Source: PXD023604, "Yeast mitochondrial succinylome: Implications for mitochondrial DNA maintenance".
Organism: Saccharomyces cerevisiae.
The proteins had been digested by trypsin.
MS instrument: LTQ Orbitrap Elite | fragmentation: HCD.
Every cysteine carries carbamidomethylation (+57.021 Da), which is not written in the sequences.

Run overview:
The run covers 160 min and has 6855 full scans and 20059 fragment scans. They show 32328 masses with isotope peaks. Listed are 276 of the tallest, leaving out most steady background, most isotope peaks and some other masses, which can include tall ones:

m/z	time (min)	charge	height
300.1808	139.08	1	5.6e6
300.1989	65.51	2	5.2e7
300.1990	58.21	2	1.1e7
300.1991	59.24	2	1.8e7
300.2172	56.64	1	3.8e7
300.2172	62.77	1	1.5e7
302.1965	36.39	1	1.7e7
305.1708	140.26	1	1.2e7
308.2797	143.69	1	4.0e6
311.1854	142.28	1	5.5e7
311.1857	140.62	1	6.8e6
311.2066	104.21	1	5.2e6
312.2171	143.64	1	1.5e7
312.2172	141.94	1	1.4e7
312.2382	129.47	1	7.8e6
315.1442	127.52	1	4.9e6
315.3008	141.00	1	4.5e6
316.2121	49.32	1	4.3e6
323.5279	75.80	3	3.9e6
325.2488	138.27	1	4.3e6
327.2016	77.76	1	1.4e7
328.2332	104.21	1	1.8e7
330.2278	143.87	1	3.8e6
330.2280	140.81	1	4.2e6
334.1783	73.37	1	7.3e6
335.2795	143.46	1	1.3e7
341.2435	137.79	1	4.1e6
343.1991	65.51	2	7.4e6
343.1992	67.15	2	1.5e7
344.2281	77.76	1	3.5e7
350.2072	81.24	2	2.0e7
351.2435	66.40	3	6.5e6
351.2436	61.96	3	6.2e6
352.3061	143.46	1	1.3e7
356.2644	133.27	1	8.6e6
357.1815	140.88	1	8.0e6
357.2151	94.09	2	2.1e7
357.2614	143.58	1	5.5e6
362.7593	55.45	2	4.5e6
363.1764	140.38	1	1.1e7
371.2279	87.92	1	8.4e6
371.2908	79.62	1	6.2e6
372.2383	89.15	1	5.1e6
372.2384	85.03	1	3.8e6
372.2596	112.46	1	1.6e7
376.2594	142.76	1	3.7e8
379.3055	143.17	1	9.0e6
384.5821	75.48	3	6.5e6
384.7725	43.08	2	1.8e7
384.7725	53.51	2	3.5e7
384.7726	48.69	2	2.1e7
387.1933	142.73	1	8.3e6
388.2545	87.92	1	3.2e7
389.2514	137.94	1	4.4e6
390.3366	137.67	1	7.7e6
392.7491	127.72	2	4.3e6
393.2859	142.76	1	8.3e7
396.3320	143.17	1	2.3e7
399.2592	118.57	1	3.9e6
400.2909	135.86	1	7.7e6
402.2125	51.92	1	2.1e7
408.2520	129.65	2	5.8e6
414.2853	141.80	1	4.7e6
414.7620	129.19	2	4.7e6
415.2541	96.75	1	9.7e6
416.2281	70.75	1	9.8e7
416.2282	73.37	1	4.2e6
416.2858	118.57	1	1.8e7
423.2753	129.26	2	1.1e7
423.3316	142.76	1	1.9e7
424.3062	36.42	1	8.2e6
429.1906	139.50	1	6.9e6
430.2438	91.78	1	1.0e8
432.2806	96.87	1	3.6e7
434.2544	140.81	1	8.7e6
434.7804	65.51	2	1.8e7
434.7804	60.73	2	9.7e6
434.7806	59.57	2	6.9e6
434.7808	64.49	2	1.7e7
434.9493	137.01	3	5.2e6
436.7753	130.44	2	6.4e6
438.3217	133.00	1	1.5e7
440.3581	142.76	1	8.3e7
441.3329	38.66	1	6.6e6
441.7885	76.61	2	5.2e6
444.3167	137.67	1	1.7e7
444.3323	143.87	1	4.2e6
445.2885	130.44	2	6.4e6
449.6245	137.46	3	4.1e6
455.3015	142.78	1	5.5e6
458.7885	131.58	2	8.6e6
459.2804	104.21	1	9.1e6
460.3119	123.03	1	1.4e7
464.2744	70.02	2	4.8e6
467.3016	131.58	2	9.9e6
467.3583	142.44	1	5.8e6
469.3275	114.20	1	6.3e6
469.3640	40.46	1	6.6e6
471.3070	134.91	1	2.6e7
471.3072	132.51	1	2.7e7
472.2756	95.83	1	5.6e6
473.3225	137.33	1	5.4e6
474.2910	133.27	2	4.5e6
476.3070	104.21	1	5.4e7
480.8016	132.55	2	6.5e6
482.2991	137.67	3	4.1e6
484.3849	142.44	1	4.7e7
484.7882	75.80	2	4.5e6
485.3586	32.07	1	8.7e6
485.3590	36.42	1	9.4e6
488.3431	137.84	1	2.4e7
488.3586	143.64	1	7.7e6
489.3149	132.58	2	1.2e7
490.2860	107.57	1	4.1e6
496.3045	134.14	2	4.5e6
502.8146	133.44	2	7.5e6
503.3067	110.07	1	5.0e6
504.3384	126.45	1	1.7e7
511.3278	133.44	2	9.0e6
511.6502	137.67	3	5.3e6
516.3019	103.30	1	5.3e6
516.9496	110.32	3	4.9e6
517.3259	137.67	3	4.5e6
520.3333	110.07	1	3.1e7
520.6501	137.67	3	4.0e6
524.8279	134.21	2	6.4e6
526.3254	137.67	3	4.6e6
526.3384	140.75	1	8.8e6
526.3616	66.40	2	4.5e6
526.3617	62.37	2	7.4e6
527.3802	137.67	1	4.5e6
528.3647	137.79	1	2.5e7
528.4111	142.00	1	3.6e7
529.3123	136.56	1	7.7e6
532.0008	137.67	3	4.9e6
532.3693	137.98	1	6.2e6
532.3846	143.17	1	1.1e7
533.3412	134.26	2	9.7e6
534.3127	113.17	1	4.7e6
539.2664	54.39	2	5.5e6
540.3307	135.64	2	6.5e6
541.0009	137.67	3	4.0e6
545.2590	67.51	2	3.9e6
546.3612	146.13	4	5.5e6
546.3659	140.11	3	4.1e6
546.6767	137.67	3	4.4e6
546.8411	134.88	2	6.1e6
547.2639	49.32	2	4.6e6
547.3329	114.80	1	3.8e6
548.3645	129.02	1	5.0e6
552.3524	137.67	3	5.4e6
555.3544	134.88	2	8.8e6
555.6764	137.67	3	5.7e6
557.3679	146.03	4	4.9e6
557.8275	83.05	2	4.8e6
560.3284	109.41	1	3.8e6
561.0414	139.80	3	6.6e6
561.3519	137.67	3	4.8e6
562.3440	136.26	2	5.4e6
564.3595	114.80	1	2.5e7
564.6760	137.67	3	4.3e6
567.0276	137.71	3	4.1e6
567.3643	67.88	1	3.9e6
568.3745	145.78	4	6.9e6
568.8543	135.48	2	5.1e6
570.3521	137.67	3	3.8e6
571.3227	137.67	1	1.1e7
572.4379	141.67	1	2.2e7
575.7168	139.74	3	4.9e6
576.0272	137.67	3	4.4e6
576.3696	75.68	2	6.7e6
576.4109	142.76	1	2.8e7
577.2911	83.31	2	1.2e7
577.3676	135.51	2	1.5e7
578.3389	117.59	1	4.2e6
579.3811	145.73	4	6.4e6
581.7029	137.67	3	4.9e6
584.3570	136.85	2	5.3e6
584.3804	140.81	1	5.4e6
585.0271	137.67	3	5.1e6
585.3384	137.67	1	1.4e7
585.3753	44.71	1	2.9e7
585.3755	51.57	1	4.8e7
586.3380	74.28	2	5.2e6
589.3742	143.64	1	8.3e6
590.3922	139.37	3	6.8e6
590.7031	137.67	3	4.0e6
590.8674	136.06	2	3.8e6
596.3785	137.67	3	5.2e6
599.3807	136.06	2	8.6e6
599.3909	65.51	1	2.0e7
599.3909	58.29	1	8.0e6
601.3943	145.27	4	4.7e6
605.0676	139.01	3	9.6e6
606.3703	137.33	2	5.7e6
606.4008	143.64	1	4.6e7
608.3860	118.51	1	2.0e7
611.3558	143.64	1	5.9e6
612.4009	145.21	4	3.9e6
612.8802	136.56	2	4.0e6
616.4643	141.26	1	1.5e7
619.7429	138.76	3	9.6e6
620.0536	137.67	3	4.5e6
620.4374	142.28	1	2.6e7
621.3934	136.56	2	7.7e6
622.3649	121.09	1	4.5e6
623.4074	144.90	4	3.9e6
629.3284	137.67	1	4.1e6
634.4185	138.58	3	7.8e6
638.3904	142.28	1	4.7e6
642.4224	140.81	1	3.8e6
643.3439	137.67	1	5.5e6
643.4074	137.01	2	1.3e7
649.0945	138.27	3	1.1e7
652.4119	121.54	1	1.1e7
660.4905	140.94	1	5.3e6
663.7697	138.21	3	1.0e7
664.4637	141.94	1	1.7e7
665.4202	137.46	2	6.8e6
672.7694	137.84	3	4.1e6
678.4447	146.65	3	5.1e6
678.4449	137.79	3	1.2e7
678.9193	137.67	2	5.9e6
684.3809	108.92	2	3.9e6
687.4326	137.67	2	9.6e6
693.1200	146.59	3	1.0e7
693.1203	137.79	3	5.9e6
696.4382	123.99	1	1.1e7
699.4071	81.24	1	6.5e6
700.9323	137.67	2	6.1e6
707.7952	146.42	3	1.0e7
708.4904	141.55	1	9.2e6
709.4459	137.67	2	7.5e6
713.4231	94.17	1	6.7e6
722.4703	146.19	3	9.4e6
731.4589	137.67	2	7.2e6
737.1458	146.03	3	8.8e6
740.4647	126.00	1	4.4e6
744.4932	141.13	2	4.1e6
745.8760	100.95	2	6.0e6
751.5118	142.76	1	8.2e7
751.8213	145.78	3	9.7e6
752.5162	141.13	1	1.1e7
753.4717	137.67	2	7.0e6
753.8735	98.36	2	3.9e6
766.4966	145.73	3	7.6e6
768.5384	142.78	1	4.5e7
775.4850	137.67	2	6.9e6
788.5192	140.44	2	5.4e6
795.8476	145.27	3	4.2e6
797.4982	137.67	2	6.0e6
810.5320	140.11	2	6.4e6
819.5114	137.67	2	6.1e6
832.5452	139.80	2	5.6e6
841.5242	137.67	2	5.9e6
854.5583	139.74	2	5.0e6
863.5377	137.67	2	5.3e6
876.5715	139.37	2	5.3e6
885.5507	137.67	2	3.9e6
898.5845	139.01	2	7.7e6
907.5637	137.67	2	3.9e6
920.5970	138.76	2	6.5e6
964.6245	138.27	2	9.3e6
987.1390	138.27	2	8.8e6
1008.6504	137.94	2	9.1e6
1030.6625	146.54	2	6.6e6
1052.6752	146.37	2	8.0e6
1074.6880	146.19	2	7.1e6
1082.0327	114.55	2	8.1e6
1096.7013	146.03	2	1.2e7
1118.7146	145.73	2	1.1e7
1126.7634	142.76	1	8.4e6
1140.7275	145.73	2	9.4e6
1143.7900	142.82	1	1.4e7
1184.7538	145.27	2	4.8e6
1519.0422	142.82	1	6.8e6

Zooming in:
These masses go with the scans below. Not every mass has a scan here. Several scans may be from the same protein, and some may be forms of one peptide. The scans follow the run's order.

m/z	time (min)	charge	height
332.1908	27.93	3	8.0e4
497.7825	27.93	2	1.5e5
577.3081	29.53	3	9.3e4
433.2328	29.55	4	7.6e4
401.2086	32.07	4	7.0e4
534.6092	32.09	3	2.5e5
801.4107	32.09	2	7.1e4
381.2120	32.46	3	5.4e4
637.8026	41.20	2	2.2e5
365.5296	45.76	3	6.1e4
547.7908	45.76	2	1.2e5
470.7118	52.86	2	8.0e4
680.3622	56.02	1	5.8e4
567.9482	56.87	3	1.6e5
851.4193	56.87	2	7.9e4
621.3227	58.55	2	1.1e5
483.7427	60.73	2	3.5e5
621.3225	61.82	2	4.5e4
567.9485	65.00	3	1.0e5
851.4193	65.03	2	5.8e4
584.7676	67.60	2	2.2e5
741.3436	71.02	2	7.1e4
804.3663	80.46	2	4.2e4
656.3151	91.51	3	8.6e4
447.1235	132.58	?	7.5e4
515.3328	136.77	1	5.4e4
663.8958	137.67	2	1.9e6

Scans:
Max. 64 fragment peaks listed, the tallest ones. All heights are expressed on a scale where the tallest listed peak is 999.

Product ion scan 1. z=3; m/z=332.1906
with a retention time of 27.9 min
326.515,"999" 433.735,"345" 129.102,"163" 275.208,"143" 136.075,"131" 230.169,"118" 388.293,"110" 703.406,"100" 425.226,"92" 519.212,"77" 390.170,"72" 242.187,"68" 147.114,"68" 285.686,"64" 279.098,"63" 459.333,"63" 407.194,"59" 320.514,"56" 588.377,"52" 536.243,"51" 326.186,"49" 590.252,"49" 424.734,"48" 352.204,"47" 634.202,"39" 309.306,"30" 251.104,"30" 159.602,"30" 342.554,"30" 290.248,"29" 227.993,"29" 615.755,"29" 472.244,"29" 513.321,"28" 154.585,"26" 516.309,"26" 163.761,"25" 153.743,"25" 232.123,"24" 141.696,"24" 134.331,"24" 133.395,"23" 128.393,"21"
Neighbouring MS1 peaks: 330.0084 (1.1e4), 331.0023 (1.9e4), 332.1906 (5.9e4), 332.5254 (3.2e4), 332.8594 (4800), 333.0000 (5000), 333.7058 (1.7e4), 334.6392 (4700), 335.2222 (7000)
Putative peptide: KYDEALKK
Assignment confidence: near certain
Other candidates: none
Source protein: Mitochondrial outer membrane protein OM45 (OM45, P16547)
Peak labels: 129.10 y1-H2O, 136.08 immonium Y, 147.11 y1, 230.17 y4²⁺, 242.19 int LK, 251.10 int YD-CO, 275.21 y2, 279.10 int YD, 285.69 y5-H2O²⁺, 326.19 p-H2O³⁺, 326.52 p-NH3³⁺, 352.20 y6²⁺, 388.29 y3, 390.17 b3-NH3, 407.19 b3, 424.73 b7²⁺, 425.23 y7-NH3²⁺, 433.74 y7²⁺, 459.33 y4, 519.21 b4-NH3, 536.24 b4, 588.38 y5, 590.25 b5-NH3, 703.41 y6

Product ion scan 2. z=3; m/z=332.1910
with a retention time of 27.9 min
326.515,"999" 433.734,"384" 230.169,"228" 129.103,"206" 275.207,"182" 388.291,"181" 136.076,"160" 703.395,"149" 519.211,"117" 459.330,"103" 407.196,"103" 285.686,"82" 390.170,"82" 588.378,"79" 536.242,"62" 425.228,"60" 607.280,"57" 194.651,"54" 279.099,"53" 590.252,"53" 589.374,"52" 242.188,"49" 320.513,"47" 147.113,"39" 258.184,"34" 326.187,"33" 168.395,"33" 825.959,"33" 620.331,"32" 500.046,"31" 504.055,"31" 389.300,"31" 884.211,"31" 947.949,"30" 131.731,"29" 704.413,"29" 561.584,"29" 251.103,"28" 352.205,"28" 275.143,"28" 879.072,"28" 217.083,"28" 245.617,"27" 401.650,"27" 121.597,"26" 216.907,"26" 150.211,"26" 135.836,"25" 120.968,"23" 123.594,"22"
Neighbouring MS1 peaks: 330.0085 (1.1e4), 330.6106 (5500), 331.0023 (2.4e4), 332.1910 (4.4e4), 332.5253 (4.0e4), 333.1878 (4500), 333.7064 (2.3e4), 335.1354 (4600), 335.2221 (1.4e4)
Same precursor as scan 1 and at about the same time. Shared peaks include scan 1's y2, y3, y4, y4²⁺, y5, y6, y6²⁺ and y7²⁺.
Putative peptide: KYDEALKK
Assignment confidence: near certain
Other candidates: none
Source protein: Mitochondrial outer membrane protein OM45 (OM45, P16547)
Peak labels: 129.10 y1-H2O, 136.08 immonium Y, 147.11 y1, 194.65 y3²⁺, 230.17 y4²⁺, 242.19 int LK, 251.10 int YD-CO, 258.18 y2-NH3, 275.14 b2-NH3, 275.21 y2, 279.10 int YD, 285.69 y5-H2O²⁺, 326.19 p-H2O³⁺, 326.52 p-NH3³⁺, 352.21 y6²⁺, 388.29 y3, 390.17 b3-NH3, 407.20 b3, 425.23 y7-NH3²⁺, 433.73 y7²⁺, 459.33 y4, 519.21 b4-NH3, 536.24 b4, 588.38 y5, 590.25 b5-NH3, 607.28 b5, 703.40 y6

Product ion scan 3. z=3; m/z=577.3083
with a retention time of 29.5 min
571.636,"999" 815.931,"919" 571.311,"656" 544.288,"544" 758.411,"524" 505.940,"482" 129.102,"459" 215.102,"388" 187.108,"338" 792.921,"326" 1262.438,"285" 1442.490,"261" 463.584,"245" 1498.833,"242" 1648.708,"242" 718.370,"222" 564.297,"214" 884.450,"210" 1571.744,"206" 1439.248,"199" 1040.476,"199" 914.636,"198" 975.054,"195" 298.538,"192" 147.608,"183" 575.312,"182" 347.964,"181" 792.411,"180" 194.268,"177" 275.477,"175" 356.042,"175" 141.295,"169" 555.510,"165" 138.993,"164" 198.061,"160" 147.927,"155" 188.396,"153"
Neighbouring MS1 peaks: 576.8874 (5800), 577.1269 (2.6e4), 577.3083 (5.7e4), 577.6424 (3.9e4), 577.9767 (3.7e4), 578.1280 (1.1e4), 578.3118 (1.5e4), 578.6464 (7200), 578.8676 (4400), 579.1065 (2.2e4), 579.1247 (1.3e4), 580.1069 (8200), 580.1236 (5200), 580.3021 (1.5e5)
Putative peptide: VDNDKQALKDEAQKK
Assignment confidence: very likely
Other candidates: none
Source protein: Mitochondrial outer membrane protein OM45 (OM45, P16547)
Peak labels: 129.10 y1-H2O, 187.11 a2, 215.10 b2, 544.29 y14³⁺, 564.30 b10²⁺, 571.31 p-H2O³⁺, 571.64 p-NH3³⁺, 718.37 y6, 758.41 y13²⁺, 792.41 b14²⁺, 815.93 y14²⁺, 884.45 b8

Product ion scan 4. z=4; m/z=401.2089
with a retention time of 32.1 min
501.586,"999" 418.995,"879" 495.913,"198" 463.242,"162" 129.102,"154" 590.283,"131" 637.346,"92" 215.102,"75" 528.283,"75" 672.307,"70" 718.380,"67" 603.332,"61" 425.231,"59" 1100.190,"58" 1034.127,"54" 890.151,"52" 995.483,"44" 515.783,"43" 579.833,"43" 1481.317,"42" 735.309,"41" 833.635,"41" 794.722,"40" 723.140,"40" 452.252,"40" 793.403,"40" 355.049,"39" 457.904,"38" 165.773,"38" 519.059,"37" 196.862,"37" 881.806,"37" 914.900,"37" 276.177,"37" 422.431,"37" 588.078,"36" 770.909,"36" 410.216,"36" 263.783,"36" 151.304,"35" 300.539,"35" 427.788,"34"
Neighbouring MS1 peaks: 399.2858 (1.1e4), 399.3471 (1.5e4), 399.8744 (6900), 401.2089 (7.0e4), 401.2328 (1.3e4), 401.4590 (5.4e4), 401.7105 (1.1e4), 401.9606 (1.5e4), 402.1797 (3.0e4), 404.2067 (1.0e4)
Relative to scan 3, the neutral mass is about 128.10 Da lighter. The peaks in common include that scan's b2. Shifted by that mass, divided by the ion's charge: scan 3's y6 to 590.28 (y5 here), y14³⁺ to 501.59 (y13³⁺ here).
Putative peptide: VDNDKQALKDEAQK
Assignment confidence: near certain
Other candidates: none
Source protein: Mitochondrial outer membrane protein OM45 (OM45, P16547)
Peak labels: 129.10 y1-H2O, 215.10 b2, 425.23 y11³⁺, 463.24 y12³⁺, 501.59 y13³⁺, 515.78 y9²⁺, 579.83 y10²⁺, 590.28 y5, 637.35 y11²⁺, 718.38 y6

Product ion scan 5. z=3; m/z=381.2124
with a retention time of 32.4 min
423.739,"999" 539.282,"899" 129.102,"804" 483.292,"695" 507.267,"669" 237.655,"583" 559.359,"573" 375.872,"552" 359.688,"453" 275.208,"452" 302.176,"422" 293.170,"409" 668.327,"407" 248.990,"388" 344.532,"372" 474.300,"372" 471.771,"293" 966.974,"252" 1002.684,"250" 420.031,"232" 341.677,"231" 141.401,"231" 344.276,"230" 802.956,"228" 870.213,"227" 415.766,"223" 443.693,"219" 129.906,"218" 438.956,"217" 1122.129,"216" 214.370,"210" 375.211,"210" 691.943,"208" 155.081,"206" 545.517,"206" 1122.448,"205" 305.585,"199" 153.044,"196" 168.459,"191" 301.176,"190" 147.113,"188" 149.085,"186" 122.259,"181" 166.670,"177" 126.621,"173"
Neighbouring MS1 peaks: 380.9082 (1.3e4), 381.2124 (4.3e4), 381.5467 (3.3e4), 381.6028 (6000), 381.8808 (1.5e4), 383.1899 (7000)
Putative peptide: [-17.0265]-QALKDEAQKK
Assignment confidence: near certain
Other candidates: none
Source protein: Mitochondrial outer membrane protein OM45 (OM45, P16547)
Peak labels: 129.10 y1-H2O, 147.11 y1, 155.08 a2, 237.66 y4²⁺, 275.21 y2, 293.17 y5-H2O²⁺, 302.18 y5²⁺, 359.69 y6²⁺, 375.21 p-H2O³⁺, 423.74 y7²⁺, 471.77 y8-NH3²⁺, 474.30 y4, 539.28 b5, 668.33 b6

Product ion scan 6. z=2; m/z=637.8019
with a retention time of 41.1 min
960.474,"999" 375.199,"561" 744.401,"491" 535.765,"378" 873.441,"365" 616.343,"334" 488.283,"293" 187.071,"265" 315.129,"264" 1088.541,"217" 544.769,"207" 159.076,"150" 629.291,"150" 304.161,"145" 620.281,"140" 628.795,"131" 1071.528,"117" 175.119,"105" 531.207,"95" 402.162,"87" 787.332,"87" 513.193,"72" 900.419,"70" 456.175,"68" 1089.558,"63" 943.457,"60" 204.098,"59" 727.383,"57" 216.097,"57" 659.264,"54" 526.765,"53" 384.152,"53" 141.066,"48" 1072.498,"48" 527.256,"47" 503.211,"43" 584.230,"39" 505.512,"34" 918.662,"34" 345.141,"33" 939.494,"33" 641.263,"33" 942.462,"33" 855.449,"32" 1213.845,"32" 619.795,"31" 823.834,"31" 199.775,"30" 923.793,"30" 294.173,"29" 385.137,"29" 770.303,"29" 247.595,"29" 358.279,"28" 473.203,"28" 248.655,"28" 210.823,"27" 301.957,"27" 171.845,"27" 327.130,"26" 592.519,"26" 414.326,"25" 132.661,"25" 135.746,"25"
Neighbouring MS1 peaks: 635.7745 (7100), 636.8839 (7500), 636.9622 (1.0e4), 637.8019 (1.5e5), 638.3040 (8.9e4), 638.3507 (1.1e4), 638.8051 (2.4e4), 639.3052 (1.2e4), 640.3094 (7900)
Putative peptide: GEQSEQQIAER
Assignment confidence: near certain
Other candidates: none
Source protein: Mitochondrial outer membrane protein OM45 (OM45, P16547)
Peak labels: 159.08 a2, 175.12 y1, 187.07 b2, 216.10 int QS, 304.16 y2, 315.13 b3, 327.13 int EQS-H2O, 345.14 int EQS, 375.20 y3, 384.15 b4-H2O, 385.14 b4-NH3, 402.16 b4, 488.28 y4, 503.21 a5, 513.19 b5-H2O, 531.21 b5, 535.77 y9-H2O²⁺, 544.77 y9²⁺, 616.34 y5, 628.80 p-H2O²⁺, 629.29 p-NH3²⁺, 659.26 b6, 744.40 y6, 770.30 b7-NH3, 787.33 b7, 873.44 y7, 942.46 y8-H2O, 943.46 y8-NH3, 960.47 y8, 1088.54 y9

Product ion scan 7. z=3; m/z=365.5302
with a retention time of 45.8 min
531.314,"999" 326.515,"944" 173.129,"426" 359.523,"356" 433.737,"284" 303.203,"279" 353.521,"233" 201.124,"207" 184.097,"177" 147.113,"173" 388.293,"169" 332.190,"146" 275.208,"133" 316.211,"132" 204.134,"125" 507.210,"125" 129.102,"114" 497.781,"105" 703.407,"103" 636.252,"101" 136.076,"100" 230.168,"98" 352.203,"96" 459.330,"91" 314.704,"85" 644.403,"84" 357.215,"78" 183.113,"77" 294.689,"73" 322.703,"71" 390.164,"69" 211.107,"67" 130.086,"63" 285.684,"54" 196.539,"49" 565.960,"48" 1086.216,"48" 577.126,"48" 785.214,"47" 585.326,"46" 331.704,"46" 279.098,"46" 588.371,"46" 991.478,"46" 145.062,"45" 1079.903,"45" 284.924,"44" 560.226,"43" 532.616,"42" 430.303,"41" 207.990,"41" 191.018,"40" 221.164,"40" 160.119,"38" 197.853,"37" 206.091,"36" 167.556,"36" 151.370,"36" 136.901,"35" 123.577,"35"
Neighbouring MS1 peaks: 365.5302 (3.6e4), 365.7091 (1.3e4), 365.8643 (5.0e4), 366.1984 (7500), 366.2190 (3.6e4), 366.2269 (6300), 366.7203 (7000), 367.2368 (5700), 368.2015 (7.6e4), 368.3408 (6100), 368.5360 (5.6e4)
Relative to scan 2, this peptide measures about 100.02 Da heavier. Shared peaks include scan 2's y2, y3, y4, y4²⁺, y5, y6, y6²⁺ and y7²⁺. Moved by the same mass: scan 2's b3 to 507.21, b4 to 636.25.
Putative peptide: K[+100.0160]YDEALKK
Assignment confidence: near certain
Other candidates: none
Source protein: Mitochondrial outer membrane protein OM45 (OM45, P16547)
Peak labels: 129.10 y1-H2O, 130.09 y1-NH3, 136.08 immonium Y, 147.11 y1, 201.12 a1, 230.17 y4²⁺, 275.21 y2, 285.68 y5-H2O²⁺, 294.69 y5²⁺, 352.20 y6²⁺, 359.52 p-H2O³⁺, 388.29 y3, 433.74 y7²⁺, 459.33 y4, 507.21 b3, 588.37 y5, 636.25 b4, 703.41 y6

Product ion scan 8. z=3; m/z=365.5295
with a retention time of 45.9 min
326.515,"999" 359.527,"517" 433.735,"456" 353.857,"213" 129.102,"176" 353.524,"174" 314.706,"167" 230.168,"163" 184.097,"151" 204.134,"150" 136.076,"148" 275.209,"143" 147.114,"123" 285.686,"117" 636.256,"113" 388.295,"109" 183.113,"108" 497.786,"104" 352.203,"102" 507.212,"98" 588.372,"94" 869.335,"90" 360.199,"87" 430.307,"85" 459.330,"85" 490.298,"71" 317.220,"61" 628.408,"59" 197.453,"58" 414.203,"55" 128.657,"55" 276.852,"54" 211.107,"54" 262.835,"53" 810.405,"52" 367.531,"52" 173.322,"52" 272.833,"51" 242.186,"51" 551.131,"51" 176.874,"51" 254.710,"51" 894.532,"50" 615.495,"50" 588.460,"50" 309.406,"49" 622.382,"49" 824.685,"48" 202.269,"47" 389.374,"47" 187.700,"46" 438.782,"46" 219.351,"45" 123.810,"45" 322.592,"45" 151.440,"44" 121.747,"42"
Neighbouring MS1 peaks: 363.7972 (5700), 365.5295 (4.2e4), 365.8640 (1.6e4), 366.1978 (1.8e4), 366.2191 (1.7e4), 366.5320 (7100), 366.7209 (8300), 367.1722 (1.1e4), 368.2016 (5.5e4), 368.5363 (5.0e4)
Same precursor as scan 7 and at about the same time. Shared peaks include that scan's y1, y2, y3, y4, y4²⁺, y5, y6²⁺ and y7²⁺.
Putative peptide: K[+100.0160]YDEALKK
Assignment confidence: near certain
Other candidates: none
Source protein: Mitochondrial outer membrane protein OM45 (OM45, P16547)
Peak labels: 129.10 y1-H2O, 136.08 immonium Y, 147.11 y1, 230.17 y4²⁺, 275.21 y2, 285.69 y5-H2O²⁺, 352.20 y6²⁺, 359.53 p-H2O³⁺, 388.30 y3, 433.74 y7²⁺, 459.33 y4, 507.21 b3, 588.37 y5, 636.26 b4

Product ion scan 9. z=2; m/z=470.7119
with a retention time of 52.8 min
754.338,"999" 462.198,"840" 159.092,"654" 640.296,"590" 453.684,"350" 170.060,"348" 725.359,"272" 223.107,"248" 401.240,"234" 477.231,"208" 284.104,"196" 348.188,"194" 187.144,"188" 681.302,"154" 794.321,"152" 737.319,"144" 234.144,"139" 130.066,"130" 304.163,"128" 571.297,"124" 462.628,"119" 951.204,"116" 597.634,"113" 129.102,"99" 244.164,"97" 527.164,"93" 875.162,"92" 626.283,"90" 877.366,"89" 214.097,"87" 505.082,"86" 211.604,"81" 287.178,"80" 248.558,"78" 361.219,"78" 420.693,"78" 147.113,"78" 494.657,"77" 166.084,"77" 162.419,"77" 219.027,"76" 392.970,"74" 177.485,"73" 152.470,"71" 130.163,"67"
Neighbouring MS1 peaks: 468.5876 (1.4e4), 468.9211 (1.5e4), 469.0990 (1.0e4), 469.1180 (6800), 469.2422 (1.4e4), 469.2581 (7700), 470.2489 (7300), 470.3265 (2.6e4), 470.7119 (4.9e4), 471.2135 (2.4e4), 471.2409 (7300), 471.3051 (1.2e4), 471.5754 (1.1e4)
Putative peptide: WNYENSK
Assignment confidence: near certain
Other candidates: none
Source protein: Mitochondrial outer membrane protein OM45 (OM45, P16547)
Peak labels: 129.10 y1-H2O, 147.11 y1, 159.09 immonium W, 234.14 y2, 284.10 b2-NH3, 348.19 y3, 462.20 p-NH3²⁺, 477.23 y4, 640.30 y5, 737.32 y6-NH3, 754.34 y6

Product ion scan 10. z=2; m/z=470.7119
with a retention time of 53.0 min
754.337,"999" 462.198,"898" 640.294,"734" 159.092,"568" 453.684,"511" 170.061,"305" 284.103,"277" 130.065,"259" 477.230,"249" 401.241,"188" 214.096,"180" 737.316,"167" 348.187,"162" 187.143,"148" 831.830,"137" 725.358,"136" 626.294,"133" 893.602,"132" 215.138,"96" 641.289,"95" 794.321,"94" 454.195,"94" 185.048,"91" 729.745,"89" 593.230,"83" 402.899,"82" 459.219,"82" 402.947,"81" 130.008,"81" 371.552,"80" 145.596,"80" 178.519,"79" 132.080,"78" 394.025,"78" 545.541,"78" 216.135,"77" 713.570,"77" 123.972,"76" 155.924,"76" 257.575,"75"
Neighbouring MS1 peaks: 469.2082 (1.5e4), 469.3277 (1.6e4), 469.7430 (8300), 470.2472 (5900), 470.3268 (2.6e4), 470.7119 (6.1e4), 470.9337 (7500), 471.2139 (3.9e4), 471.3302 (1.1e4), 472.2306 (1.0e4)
The same precursor as scan 9 and at about the same time. Recurring here: that scan's y3, y4, y5 and y6.
Putative peptide: WNYENSK
Assignment confidence: very likely
Other candidates: none
Source protein: Mitochondrial outer membrane protein OM45 (OM45, P16547)
Peak labels: 159.09 immonium W, 216.14 y2-H2O, 284.10 b2-NH3, 348.19 y3, 459.22 y4-H2O, 462.20 p-NH3²⁺, 477.23 y4, 593.23 b4, 640.29 y5, 737.32 y6-NH3, 754.34 y6

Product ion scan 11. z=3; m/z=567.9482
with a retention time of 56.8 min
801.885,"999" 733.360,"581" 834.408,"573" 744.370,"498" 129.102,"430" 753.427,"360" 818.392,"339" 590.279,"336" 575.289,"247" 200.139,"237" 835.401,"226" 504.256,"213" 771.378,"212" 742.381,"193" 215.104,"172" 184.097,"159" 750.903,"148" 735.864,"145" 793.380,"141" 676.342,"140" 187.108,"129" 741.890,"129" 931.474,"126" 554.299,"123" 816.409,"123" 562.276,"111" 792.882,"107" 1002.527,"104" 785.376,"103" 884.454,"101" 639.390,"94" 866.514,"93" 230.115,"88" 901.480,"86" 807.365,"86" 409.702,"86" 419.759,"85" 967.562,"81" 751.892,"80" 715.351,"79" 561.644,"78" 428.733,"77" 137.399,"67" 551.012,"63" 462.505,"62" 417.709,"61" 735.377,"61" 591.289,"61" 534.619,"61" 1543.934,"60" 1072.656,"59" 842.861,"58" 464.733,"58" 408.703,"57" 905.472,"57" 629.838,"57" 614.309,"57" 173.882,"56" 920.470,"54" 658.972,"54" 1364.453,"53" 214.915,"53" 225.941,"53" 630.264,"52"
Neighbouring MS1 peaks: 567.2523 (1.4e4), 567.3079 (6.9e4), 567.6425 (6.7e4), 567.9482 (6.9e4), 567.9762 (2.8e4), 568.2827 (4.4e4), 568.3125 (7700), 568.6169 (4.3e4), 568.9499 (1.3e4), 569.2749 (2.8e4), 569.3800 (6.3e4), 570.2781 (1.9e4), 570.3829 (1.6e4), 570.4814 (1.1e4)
Compared with scan 4, this peptide measures about 100.02 Da heavier. The peaks in common include scan 4's b2 and y5. Moved by the same mass, divided by the ion's charge: scan 4's y6 to 818.39, y10²⁺ to 629.84.
Putative peptide: VDNDKQALK[+100.0160]DEAQK
Assignment confidence: near certain
Other candidates: none
Source protein: Mitochondrial outer membrane protein OM45 (OM45, P16547)
Peak labels: 129.10 y1-H2O, 187.11 a2, 215.10 b2, 409.70 y6²⁺, 562.28 p-NH3³⁺, 590.28 y5, 629.84 y10²⁺, 735.38 y12-H2O²⁺, 735.86 y12-NH3²⁺, 744.37 y12²⁺, 771.38 b7, 792.88 y13-H2O²⁺, 793.38 y13-NH3²⁺, 801.89 y13²⁺, 818.39 y6, 884.45 b8, 931.47 y7, 1002.53 y8

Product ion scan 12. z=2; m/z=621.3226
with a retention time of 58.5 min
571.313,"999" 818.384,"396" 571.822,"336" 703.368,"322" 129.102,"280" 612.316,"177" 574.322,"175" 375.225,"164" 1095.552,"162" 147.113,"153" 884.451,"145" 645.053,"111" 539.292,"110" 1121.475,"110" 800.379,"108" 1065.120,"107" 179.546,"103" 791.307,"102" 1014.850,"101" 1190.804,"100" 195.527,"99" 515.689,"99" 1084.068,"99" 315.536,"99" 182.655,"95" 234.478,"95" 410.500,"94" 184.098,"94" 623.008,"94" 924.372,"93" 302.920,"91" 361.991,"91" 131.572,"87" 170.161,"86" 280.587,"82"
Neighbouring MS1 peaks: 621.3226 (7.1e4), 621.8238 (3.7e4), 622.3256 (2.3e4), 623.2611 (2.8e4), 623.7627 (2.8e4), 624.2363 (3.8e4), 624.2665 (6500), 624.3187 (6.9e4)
Against scan 5, this peptide measures about 100.02 Da heavier. The peaks in common include that scan's b5 and y1. Shifted by that mass: that scan's y2 to 375.23, y4 to 574.32.
Putative peptide: [-17.0265]-QALKDEAQK[+100.0160]K
Assignment confidence: near certain
Other candidates: none
Source protein: Mitochondrial outer membrane protein OM45 (OM45, P16547)
Peak labels: 129.10 y1-H2O, 147.11 y1, 375.23 y2, 539.29 b5, 574.32 y4, 612.32 p-H2O²⁺, 703.37 y5, 800.38 y6-H2O, 818.38 y6, 1095.55 b9

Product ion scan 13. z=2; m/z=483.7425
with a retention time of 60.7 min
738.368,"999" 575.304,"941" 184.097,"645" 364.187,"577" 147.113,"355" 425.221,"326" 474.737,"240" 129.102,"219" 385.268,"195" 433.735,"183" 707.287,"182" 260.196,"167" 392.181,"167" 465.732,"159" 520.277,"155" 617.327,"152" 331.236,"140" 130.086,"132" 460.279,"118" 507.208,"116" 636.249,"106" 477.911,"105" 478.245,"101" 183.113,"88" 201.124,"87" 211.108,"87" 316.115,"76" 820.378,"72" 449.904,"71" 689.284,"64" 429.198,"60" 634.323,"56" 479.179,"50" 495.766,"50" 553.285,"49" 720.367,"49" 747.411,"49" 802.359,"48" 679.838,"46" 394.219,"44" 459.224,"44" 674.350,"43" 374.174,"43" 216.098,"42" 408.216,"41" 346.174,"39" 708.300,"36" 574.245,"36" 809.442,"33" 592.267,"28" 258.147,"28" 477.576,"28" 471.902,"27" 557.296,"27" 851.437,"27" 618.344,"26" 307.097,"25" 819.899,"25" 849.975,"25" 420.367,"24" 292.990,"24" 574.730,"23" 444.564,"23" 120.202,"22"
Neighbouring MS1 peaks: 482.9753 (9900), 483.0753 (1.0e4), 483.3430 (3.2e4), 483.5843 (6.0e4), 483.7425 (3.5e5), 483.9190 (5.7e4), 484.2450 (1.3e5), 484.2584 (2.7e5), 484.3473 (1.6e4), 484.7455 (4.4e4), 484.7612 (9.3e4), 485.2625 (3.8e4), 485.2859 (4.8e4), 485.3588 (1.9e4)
Against scan 8, this peptide measures about 128.10 Da lighter. The peaks in common include that scan's b3, b4 and y1. Moved by the same mass: that scan's y3 to 260.20 (y2 here), y4 to 331.24 (y3 here), y5 to 460.28 (y4 here).
Putative peptide: K[+100.0160]YDEALK
Assignment confidence: near certain
Other candidates: none
Source protein: Mitochondrial outer membrane protein OM45 (OM45, P16547)
Peak labels: 129.10 y1-H2O, 130.09 y1-NH3, 147.11 y1, 201.12 a1, 260.20 y2, 316.12 int DEA, 331.24 y3, 364.19 a2, 374.17 b2-H2O, 392.18 b2, 429.20 int DEAL, 460.28 y4, 474.74 p-H2O²⁺, 479.18 int YDEA, 507.21 b3, 557.30 y5-H2O, 575.30 y5, 636.25 b4, 689.28 b5-H2O, 707.29 b5, 720.37 y6-H2O, 738.37 y6, 802.36 b6-H2O, 820.38 b6

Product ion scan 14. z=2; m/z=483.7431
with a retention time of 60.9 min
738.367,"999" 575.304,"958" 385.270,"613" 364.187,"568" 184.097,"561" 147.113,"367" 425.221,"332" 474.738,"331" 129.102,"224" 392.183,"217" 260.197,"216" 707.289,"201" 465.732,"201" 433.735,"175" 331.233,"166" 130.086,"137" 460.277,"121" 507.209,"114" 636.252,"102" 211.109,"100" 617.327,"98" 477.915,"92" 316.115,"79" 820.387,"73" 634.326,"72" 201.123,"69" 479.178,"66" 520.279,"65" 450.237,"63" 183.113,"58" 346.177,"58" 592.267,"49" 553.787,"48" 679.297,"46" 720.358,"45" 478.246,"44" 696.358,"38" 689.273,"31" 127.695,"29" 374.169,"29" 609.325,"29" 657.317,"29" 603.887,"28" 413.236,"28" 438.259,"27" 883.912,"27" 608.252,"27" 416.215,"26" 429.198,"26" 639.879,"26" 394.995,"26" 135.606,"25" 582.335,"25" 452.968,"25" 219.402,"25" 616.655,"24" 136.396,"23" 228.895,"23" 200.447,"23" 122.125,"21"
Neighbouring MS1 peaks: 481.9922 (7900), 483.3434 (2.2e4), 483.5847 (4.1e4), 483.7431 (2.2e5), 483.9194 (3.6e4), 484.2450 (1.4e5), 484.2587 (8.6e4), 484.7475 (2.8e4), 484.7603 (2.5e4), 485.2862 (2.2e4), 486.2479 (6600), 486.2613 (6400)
Same precursor as scan 13 and at about the same time. The peaks in common include that scan's b4, b5, y1, y2, y3, y4, y5 and y6.
Putative peptide: K[+100.0160]YDEALK
Assignment confidence: near certain
Other candidates: none
Source protein: Mitochondrial outer membrane protein OM45 (OM45, P16547)
Peak labels: 129.10 y1-H2O, 130.09 y1-NH3, 147.11 y1, 201.12 a1, 260.20 y2, 316.12 int DEA, 331.23 y3, 364.19 a2, 374.17 b2-H2O, 392.18 b2, 429.20 int DEAL, 460.28 y4, 474.74 p-H2O²⁺, 479.18 int YDEA, 507.21 b3, 575.30 y5, 636.25 b4, 679.30 a5, 689.27 b5-H2O, 707.29 b5, 720.36 y6-H2O, 738.37 y6

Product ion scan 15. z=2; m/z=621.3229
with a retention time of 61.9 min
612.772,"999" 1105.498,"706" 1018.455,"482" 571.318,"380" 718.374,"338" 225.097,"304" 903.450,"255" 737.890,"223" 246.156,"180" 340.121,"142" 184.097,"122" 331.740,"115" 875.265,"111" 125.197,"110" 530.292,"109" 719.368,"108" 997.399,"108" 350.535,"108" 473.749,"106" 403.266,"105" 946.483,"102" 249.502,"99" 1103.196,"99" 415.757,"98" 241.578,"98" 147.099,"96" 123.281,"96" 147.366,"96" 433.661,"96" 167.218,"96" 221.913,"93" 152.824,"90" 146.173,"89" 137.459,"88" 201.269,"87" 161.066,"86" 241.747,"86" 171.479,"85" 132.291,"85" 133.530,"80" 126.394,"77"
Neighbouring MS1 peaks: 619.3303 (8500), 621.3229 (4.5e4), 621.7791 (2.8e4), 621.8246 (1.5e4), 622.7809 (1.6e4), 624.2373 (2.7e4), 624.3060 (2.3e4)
Putative peptide: [-17.0265]-QALK[+100.0160]DEAQKK
Assignment confidence: very likely
Other candidates: none
Source protein: Mitochondrial outer membrane protein OM45 (OM45, P16547)
Peak labels: 403.27 y3, 473.75 y7²⁺, 530.29 y8²⁺, 718.37 y6, 946.48 y7

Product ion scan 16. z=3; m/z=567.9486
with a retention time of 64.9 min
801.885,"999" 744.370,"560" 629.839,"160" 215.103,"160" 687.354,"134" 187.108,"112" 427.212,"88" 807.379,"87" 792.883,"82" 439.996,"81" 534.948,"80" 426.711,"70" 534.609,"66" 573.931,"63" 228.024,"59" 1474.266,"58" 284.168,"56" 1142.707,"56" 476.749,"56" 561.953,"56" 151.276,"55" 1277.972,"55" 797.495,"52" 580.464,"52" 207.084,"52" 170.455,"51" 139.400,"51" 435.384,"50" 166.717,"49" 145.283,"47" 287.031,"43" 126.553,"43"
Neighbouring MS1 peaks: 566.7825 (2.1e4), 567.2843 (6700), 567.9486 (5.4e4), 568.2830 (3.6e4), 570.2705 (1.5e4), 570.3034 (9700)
The same precursor as scan 11, but 8 min later. A modification may sit on another residue here, which would move the fragments between the two sites. Recurring here: scan 11's b2, y10²⁺, y12²⁺ and y13²⁺.
Putative peptide: VDNDKQALKDEAQK[+100.0160]
Assignment confidence: very likely
Other candidates: none
Source protein: Mitochondrial outer membrane protein OM45 (OM45, P16547)
Peak labels: 187.11 a2, 215.10 b2, 561.95 p-H2O³⁺, 629.84 y10²⁺, 687.35 y11²⁺, 744.37 y12²⁺, 792.88 y13-H2O²⁺, 801.89 y13²⁺

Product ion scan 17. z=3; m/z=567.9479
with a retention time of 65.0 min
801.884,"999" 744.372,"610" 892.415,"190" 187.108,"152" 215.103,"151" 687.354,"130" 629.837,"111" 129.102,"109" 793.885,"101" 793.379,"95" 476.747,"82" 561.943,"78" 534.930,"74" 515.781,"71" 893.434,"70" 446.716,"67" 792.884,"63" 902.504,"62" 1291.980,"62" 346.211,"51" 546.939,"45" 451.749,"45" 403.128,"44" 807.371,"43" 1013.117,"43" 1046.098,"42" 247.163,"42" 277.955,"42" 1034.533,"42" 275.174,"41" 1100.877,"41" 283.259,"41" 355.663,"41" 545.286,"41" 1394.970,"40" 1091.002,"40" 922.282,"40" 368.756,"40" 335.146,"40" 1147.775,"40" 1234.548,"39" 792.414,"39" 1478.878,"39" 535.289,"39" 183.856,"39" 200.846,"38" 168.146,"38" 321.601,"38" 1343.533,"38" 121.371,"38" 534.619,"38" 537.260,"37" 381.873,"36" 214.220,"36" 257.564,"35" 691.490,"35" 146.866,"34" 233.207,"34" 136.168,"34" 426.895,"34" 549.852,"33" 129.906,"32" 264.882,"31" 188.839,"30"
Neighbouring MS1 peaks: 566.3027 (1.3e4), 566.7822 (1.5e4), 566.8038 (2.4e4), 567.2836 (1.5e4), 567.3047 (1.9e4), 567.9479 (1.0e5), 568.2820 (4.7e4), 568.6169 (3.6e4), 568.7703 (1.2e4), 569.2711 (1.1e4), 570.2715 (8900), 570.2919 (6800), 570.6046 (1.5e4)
Same precursor as scan 11, but 8 min later. A modification may sit on another residue here, which would move the fragments between the two sites. The peaks in common include scan 11's b2, y10²⁺, y12²⁺ and y13²⁺.
Putative peptide: VDNDK[+100.0160]QALKDEAQK
Assignment confidence: near certain
Other candidates: none
Source protein: Mitochondrial outer membrane protein OM45 (OM45, P16547)
Peak labels: 129.10 y1-H2O, 187.11 a2, 215.10 b2, 275.17 y2, 346.21 y3, 451.75 y8²⁺, 515.78 y9²⁺, 534.93 y13³⁺, 561.94 p-H2O³⁺, 629.84 y10²⁺, 687.35 y11²⁺, 744.37 y12²⁺, 792.88 y13-H2O²⁺, 793.38 y13-NH3²⁺, 793.89 y13-NH3²⁺ 13C, 801.88 y13²⁺, 902.50 y8

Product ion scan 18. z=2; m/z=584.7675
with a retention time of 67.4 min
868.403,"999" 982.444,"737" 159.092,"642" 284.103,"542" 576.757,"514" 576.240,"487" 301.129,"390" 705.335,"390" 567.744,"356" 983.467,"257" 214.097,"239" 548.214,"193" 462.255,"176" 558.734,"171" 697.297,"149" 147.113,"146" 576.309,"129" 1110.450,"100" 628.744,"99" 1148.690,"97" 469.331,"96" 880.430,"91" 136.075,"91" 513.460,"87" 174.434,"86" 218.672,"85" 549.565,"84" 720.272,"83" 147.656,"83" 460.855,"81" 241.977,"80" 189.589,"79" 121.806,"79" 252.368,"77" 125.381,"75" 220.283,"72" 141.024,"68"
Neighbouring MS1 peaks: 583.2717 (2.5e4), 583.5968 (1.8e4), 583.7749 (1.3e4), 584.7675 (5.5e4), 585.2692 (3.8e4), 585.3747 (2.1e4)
Relative to scan 9, the neutral mass is about 228.11 Da heavier. Shared peaks include scan 9's y1. Moved by the same mass: that scan's y2 to 462.26 (y3 here), y4 to 705.34 (y5 here), y5 to 868.40 (y6 here), y6 to 982.44 (y7 here).
Putative peptide: WNYENSK[+100.0160]K
Assignment confidence: very likely
Other candidates: WNYENSKK[+100.0160] (long shot)
Positional isomers that this scan does not fully resolve.
Source protein: Mitochondrial outer membrane protein OM45 (OM45, P16547)
Peak labels, taking the likeliest candidate: 136.08 immonium Y, 147.11 y1, 159.09 immonium W, 284.10 b2-NH3, 301.13 b2, 462.26 y3, 705.34 y5, 868.40 y6, 982.44 y7

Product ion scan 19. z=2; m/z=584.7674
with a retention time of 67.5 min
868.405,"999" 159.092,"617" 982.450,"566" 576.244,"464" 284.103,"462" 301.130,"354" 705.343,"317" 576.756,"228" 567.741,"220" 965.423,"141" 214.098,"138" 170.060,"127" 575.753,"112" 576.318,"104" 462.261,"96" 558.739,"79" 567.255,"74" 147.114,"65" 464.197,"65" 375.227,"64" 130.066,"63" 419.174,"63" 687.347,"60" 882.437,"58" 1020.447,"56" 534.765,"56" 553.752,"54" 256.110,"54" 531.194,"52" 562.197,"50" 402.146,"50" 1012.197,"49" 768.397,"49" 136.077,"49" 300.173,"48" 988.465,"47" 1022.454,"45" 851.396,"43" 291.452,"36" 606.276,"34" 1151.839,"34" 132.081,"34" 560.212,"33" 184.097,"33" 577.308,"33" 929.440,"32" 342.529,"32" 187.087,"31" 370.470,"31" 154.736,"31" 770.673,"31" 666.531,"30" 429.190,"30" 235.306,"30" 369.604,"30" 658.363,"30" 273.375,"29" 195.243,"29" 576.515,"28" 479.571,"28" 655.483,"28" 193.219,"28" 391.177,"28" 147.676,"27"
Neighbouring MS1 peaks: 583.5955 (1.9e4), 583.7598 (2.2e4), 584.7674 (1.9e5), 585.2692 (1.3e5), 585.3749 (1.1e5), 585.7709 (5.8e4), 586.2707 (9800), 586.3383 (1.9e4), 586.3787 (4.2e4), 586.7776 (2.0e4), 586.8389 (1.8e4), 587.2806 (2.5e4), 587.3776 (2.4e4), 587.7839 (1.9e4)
The same precursor as scan 18 and at about the same time. The peaks in common include that scan's b2, y1, y3, y5, y6 and y7.
Putative peptide: WNYENSK[+100.0160]K
Assignment confidence: very likely
Other candidates: WNYENSKK[+100.0160] (long shot)
Positional isomers that this scan does not fully resolve.
Source protein: Mitochondrial outer membrane protein OM45 (OM45, P16547)
Peak labels, taking the likeliest candidate: 136.08 immonium Y, 147.11 y1, 159.09 immonium W, 284.10 b2-NH3, 301.13 b2, 375.23 y2, 462.26 y3, 464.20 b3, 575.75 p-H2O²⁺, 576.24 p-NH3²⁺, 687.35 y5-H2O, 705.34 y5, 851.40 y6-NH3, 868.41 y6, 965.42 y7-NH3, 982.45 y7

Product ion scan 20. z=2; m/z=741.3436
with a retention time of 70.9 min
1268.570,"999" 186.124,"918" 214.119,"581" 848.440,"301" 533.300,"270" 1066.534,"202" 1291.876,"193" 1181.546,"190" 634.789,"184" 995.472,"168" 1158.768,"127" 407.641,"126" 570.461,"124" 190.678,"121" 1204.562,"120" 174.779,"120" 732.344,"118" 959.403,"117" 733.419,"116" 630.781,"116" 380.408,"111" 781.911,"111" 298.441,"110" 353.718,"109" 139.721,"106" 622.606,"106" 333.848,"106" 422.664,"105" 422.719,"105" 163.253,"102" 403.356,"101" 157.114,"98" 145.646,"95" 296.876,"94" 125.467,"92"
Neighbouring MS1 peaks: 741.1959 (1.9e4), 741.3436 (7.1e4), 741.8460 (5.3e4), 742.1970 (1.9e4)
Putative peptide: NVSDAM[+15.9949]DSLSK[+100.0160]AK
Assignment confidence: toss-up
Other candidates: NVSDAM[+15.9949]DSLSKAK[+100.0160] (toss-up)
Positional isomers that this scan does not fully resolve.
Source protein: Mitochondrial outer membrane protein OM45 (OM45, P16547)
Peak labels, taking the likeliest candidate: 186.12 a2, 214.12 b2, 533.30 y4, 634.79 y11²⁺, 732.34 p-H2O²⁺, 733.42 y6, 848.44 y7, 995.47 y8, 1181.55 y10, 1268.57 y11

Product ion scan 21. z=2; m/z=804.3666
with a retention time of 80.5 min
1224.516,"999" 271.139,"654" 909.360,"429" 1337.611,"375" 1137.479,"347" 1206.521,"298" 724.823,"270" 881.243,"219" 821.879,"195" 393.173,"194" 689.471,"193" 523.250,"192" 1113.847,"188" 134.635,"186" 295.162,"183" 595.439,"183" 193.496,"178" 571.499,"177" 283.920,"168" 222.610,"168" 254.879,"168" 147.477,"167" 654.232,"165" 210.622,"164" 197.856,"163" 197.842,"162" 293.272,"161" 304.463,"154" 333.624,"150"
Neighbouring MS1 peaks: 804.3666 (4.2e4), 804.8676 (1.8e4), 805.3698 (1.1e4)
Putative peptide: AAQLSK[+100.0160]DEM[+15.9949]DDLR
Assignment confidence: toss-up
Other candidates: none
Source protein: Mitochondrial outer membrane protein OM45 (OM45, P16547), if the peptide is right
Peak labels: 271.14 b3, 724.82 y11-NH3²⁺, 909.36 y7, 1137.48 y8, 1206.52 y9-H2O, 1224.52 y9, 1337.61 y10

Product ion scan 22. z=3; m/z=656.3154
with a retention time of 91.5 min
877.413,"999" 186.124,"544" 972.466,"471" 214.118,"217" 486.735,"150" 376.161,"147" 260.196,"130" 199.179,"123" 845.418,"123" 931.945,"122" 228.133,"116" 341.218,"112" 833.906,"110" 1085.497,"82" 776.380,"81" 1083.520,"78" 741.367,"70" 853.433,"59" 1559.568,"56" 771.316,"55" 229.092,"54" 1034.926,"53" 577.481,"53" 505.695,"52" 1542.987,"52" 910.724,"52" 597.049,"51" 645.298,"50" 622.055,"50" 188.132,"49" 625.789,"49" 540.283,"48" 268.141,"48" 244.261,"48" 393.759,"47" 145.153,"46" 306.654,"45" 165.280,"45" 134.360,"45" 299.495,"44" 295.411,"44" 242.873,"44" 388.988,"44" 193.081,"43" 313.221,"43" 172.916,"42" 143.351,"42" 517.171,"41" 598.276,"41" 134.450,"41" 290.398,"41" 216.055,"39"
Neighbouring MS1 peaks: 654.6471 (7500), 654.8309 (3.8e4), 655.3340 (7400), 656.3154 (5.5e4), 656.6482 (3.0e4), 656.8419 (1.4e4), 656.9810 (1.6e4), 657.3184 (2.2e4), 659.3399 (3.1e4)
Putative peptide: NVSDAM[+15.9949]DSLSKAK[+100.0160]EDLK
Assignment confidence: long shot
Other candidates: NVSDAM[+15.9949]DSLSK[+100.0160]AKEDLK (long shot)
Positional isomers that this scan does not fully resolve.
Source protein: Mitochondrial outer membrane protein OM45 (OM45, P16547), if the peptide is right
Peak labels, taking the likeliest candidate: 186.12 a2, 214.12 b2, 260.20 y2, 776.38 y13²⁺, 877.41 y15²⁺

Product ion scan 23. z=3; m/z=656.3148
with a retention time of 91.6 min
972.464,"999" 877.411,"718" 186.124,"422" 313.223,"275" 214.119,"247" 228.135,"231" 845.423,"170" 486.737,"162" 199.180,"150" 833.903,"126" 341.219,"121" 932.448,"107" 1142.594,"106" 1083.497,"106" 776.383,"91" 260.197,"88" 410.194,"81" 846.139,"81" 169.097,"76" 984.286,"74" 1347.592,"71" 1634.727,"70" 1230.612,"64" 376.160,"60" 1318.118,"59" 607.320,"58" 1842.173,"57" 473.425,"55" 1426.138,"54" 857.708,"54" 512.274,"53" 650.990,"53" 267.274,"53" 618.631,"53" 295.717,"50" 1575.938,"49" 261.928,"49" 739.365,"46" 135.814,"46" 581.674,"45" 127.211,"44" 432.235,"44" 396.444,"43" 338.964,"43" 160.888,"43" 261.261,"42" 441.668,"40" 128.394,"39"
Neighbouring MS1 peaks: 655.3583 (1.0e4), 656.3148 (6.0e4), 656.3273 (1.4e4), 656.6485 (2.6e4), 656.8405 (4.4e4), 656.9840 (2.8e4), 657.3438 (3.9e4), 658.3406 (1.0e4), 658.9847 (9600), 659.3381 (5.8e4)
Putative peptide: NVSDAM[+15.9949]DSLSKAK[+100.0160]EDLK
Assignment confidence: long shot
Other candidates: NVSDAM[+15.9949]DSLSK[+100.0160]AKEDLK (long shot); NVSDAM[+15.9949]DSLSKAKEDLK[+100.0160] (long shot)
Positional isomers that this scan does not fully resolve.
Source protein: Mitochondrial outer membrane protein OM45 (OM45, P16547), if the peptide is right
Peak labels, taking the likeliest candidate: 186.12 a2, 214.12 b2, 260.20 y2, 776.38 y13²⁺, 833.90 y14²⁺, 877.41 y15²⁺

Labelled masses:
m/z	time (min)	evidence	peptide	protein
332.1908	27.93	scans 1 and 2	KYDEALKK	OM45
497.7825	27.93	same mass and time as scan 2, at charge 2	KYDEALKK	OM45
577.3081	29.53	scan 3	VDNDKQALKDEAQKK	OM45
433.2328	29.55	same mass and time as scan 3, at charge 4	VDNDKQALKDEAQKK	OM45
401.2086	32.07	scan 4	VDNDKQALKDEAQK	OM45
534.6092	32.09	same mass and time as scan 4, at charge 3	VDNDKQALKDEAQK	OM45
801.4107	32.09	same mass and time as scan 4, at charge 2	VDNDKQALKDEAQK	OM45
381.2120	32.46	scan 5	[-17.0265]-QALKDEAQKK	OM45
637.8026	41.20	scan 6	GEQSEQQIAER	OM45
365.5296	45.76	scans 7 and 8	K[+100.0160]YDEALKK	OM45
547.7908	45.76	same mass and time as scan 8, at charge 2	K[+100.0160]YDEALKK	OM45
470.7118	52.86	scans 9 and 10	WNYENSK	OM45
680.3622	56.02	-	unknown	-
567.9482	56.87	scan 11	VDNDKQALK[+100.0160]DEAQK	OM45
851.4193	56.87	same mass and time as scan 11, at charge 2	VDNDKQALK[+100.0160]DEAQK	OM45
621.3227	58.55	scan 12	[-17.0265]-QALKDEAQK[+100.0160]K	OM45
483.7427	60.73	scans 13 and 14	K[+100.0160]YDEALK	OM45
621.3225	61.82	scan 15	[-17.0265]-QALK[+100.0160]DEAQKK	OM45
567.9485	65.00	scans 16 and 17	VDNDK[+100.0160]QALKDEAQK	OM45
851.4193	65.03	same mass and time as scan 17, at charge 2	VDNDK[+100.0160]QALKDEAQK	OM45
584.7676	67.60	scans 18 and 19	WNYENSK[+100.0160]K (site uncertain)	OM45
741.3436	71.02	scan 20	NVSDAM[+15.9949]DSLSK[+100.0160]AK (site uncertain)	OM45
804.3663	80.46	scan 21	AAQLSK[+100.0160]DEM[+15.9949]DDLR (only a guess)	OM45, if the peptide is right
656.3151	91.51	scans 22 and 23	NVSDAM[+15.9949]DSLSKAK[+100.0160]EDLK (only a guess)	OM45, if the peptide is right
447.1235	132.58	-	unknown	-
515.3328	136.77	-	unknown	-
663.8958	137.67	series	likely a PEG-type polymer or detergent, one of a series with steps of C2H4O	-

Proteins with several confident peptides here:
- Scans 1, 2, 3, 4, 5, 6, 7, 8, 9, 10, 11, 12, 13, 14, 15, 16, 17, 18, 19 and 20: 9 peptides of Mitochondrial outer membrane protein OM45 (OM45, P16547). These scans cover residues 270-280, 305-312, 317-329 and 347-368 of its 393 residues. Scans 21, 22 and 23 may belong here too.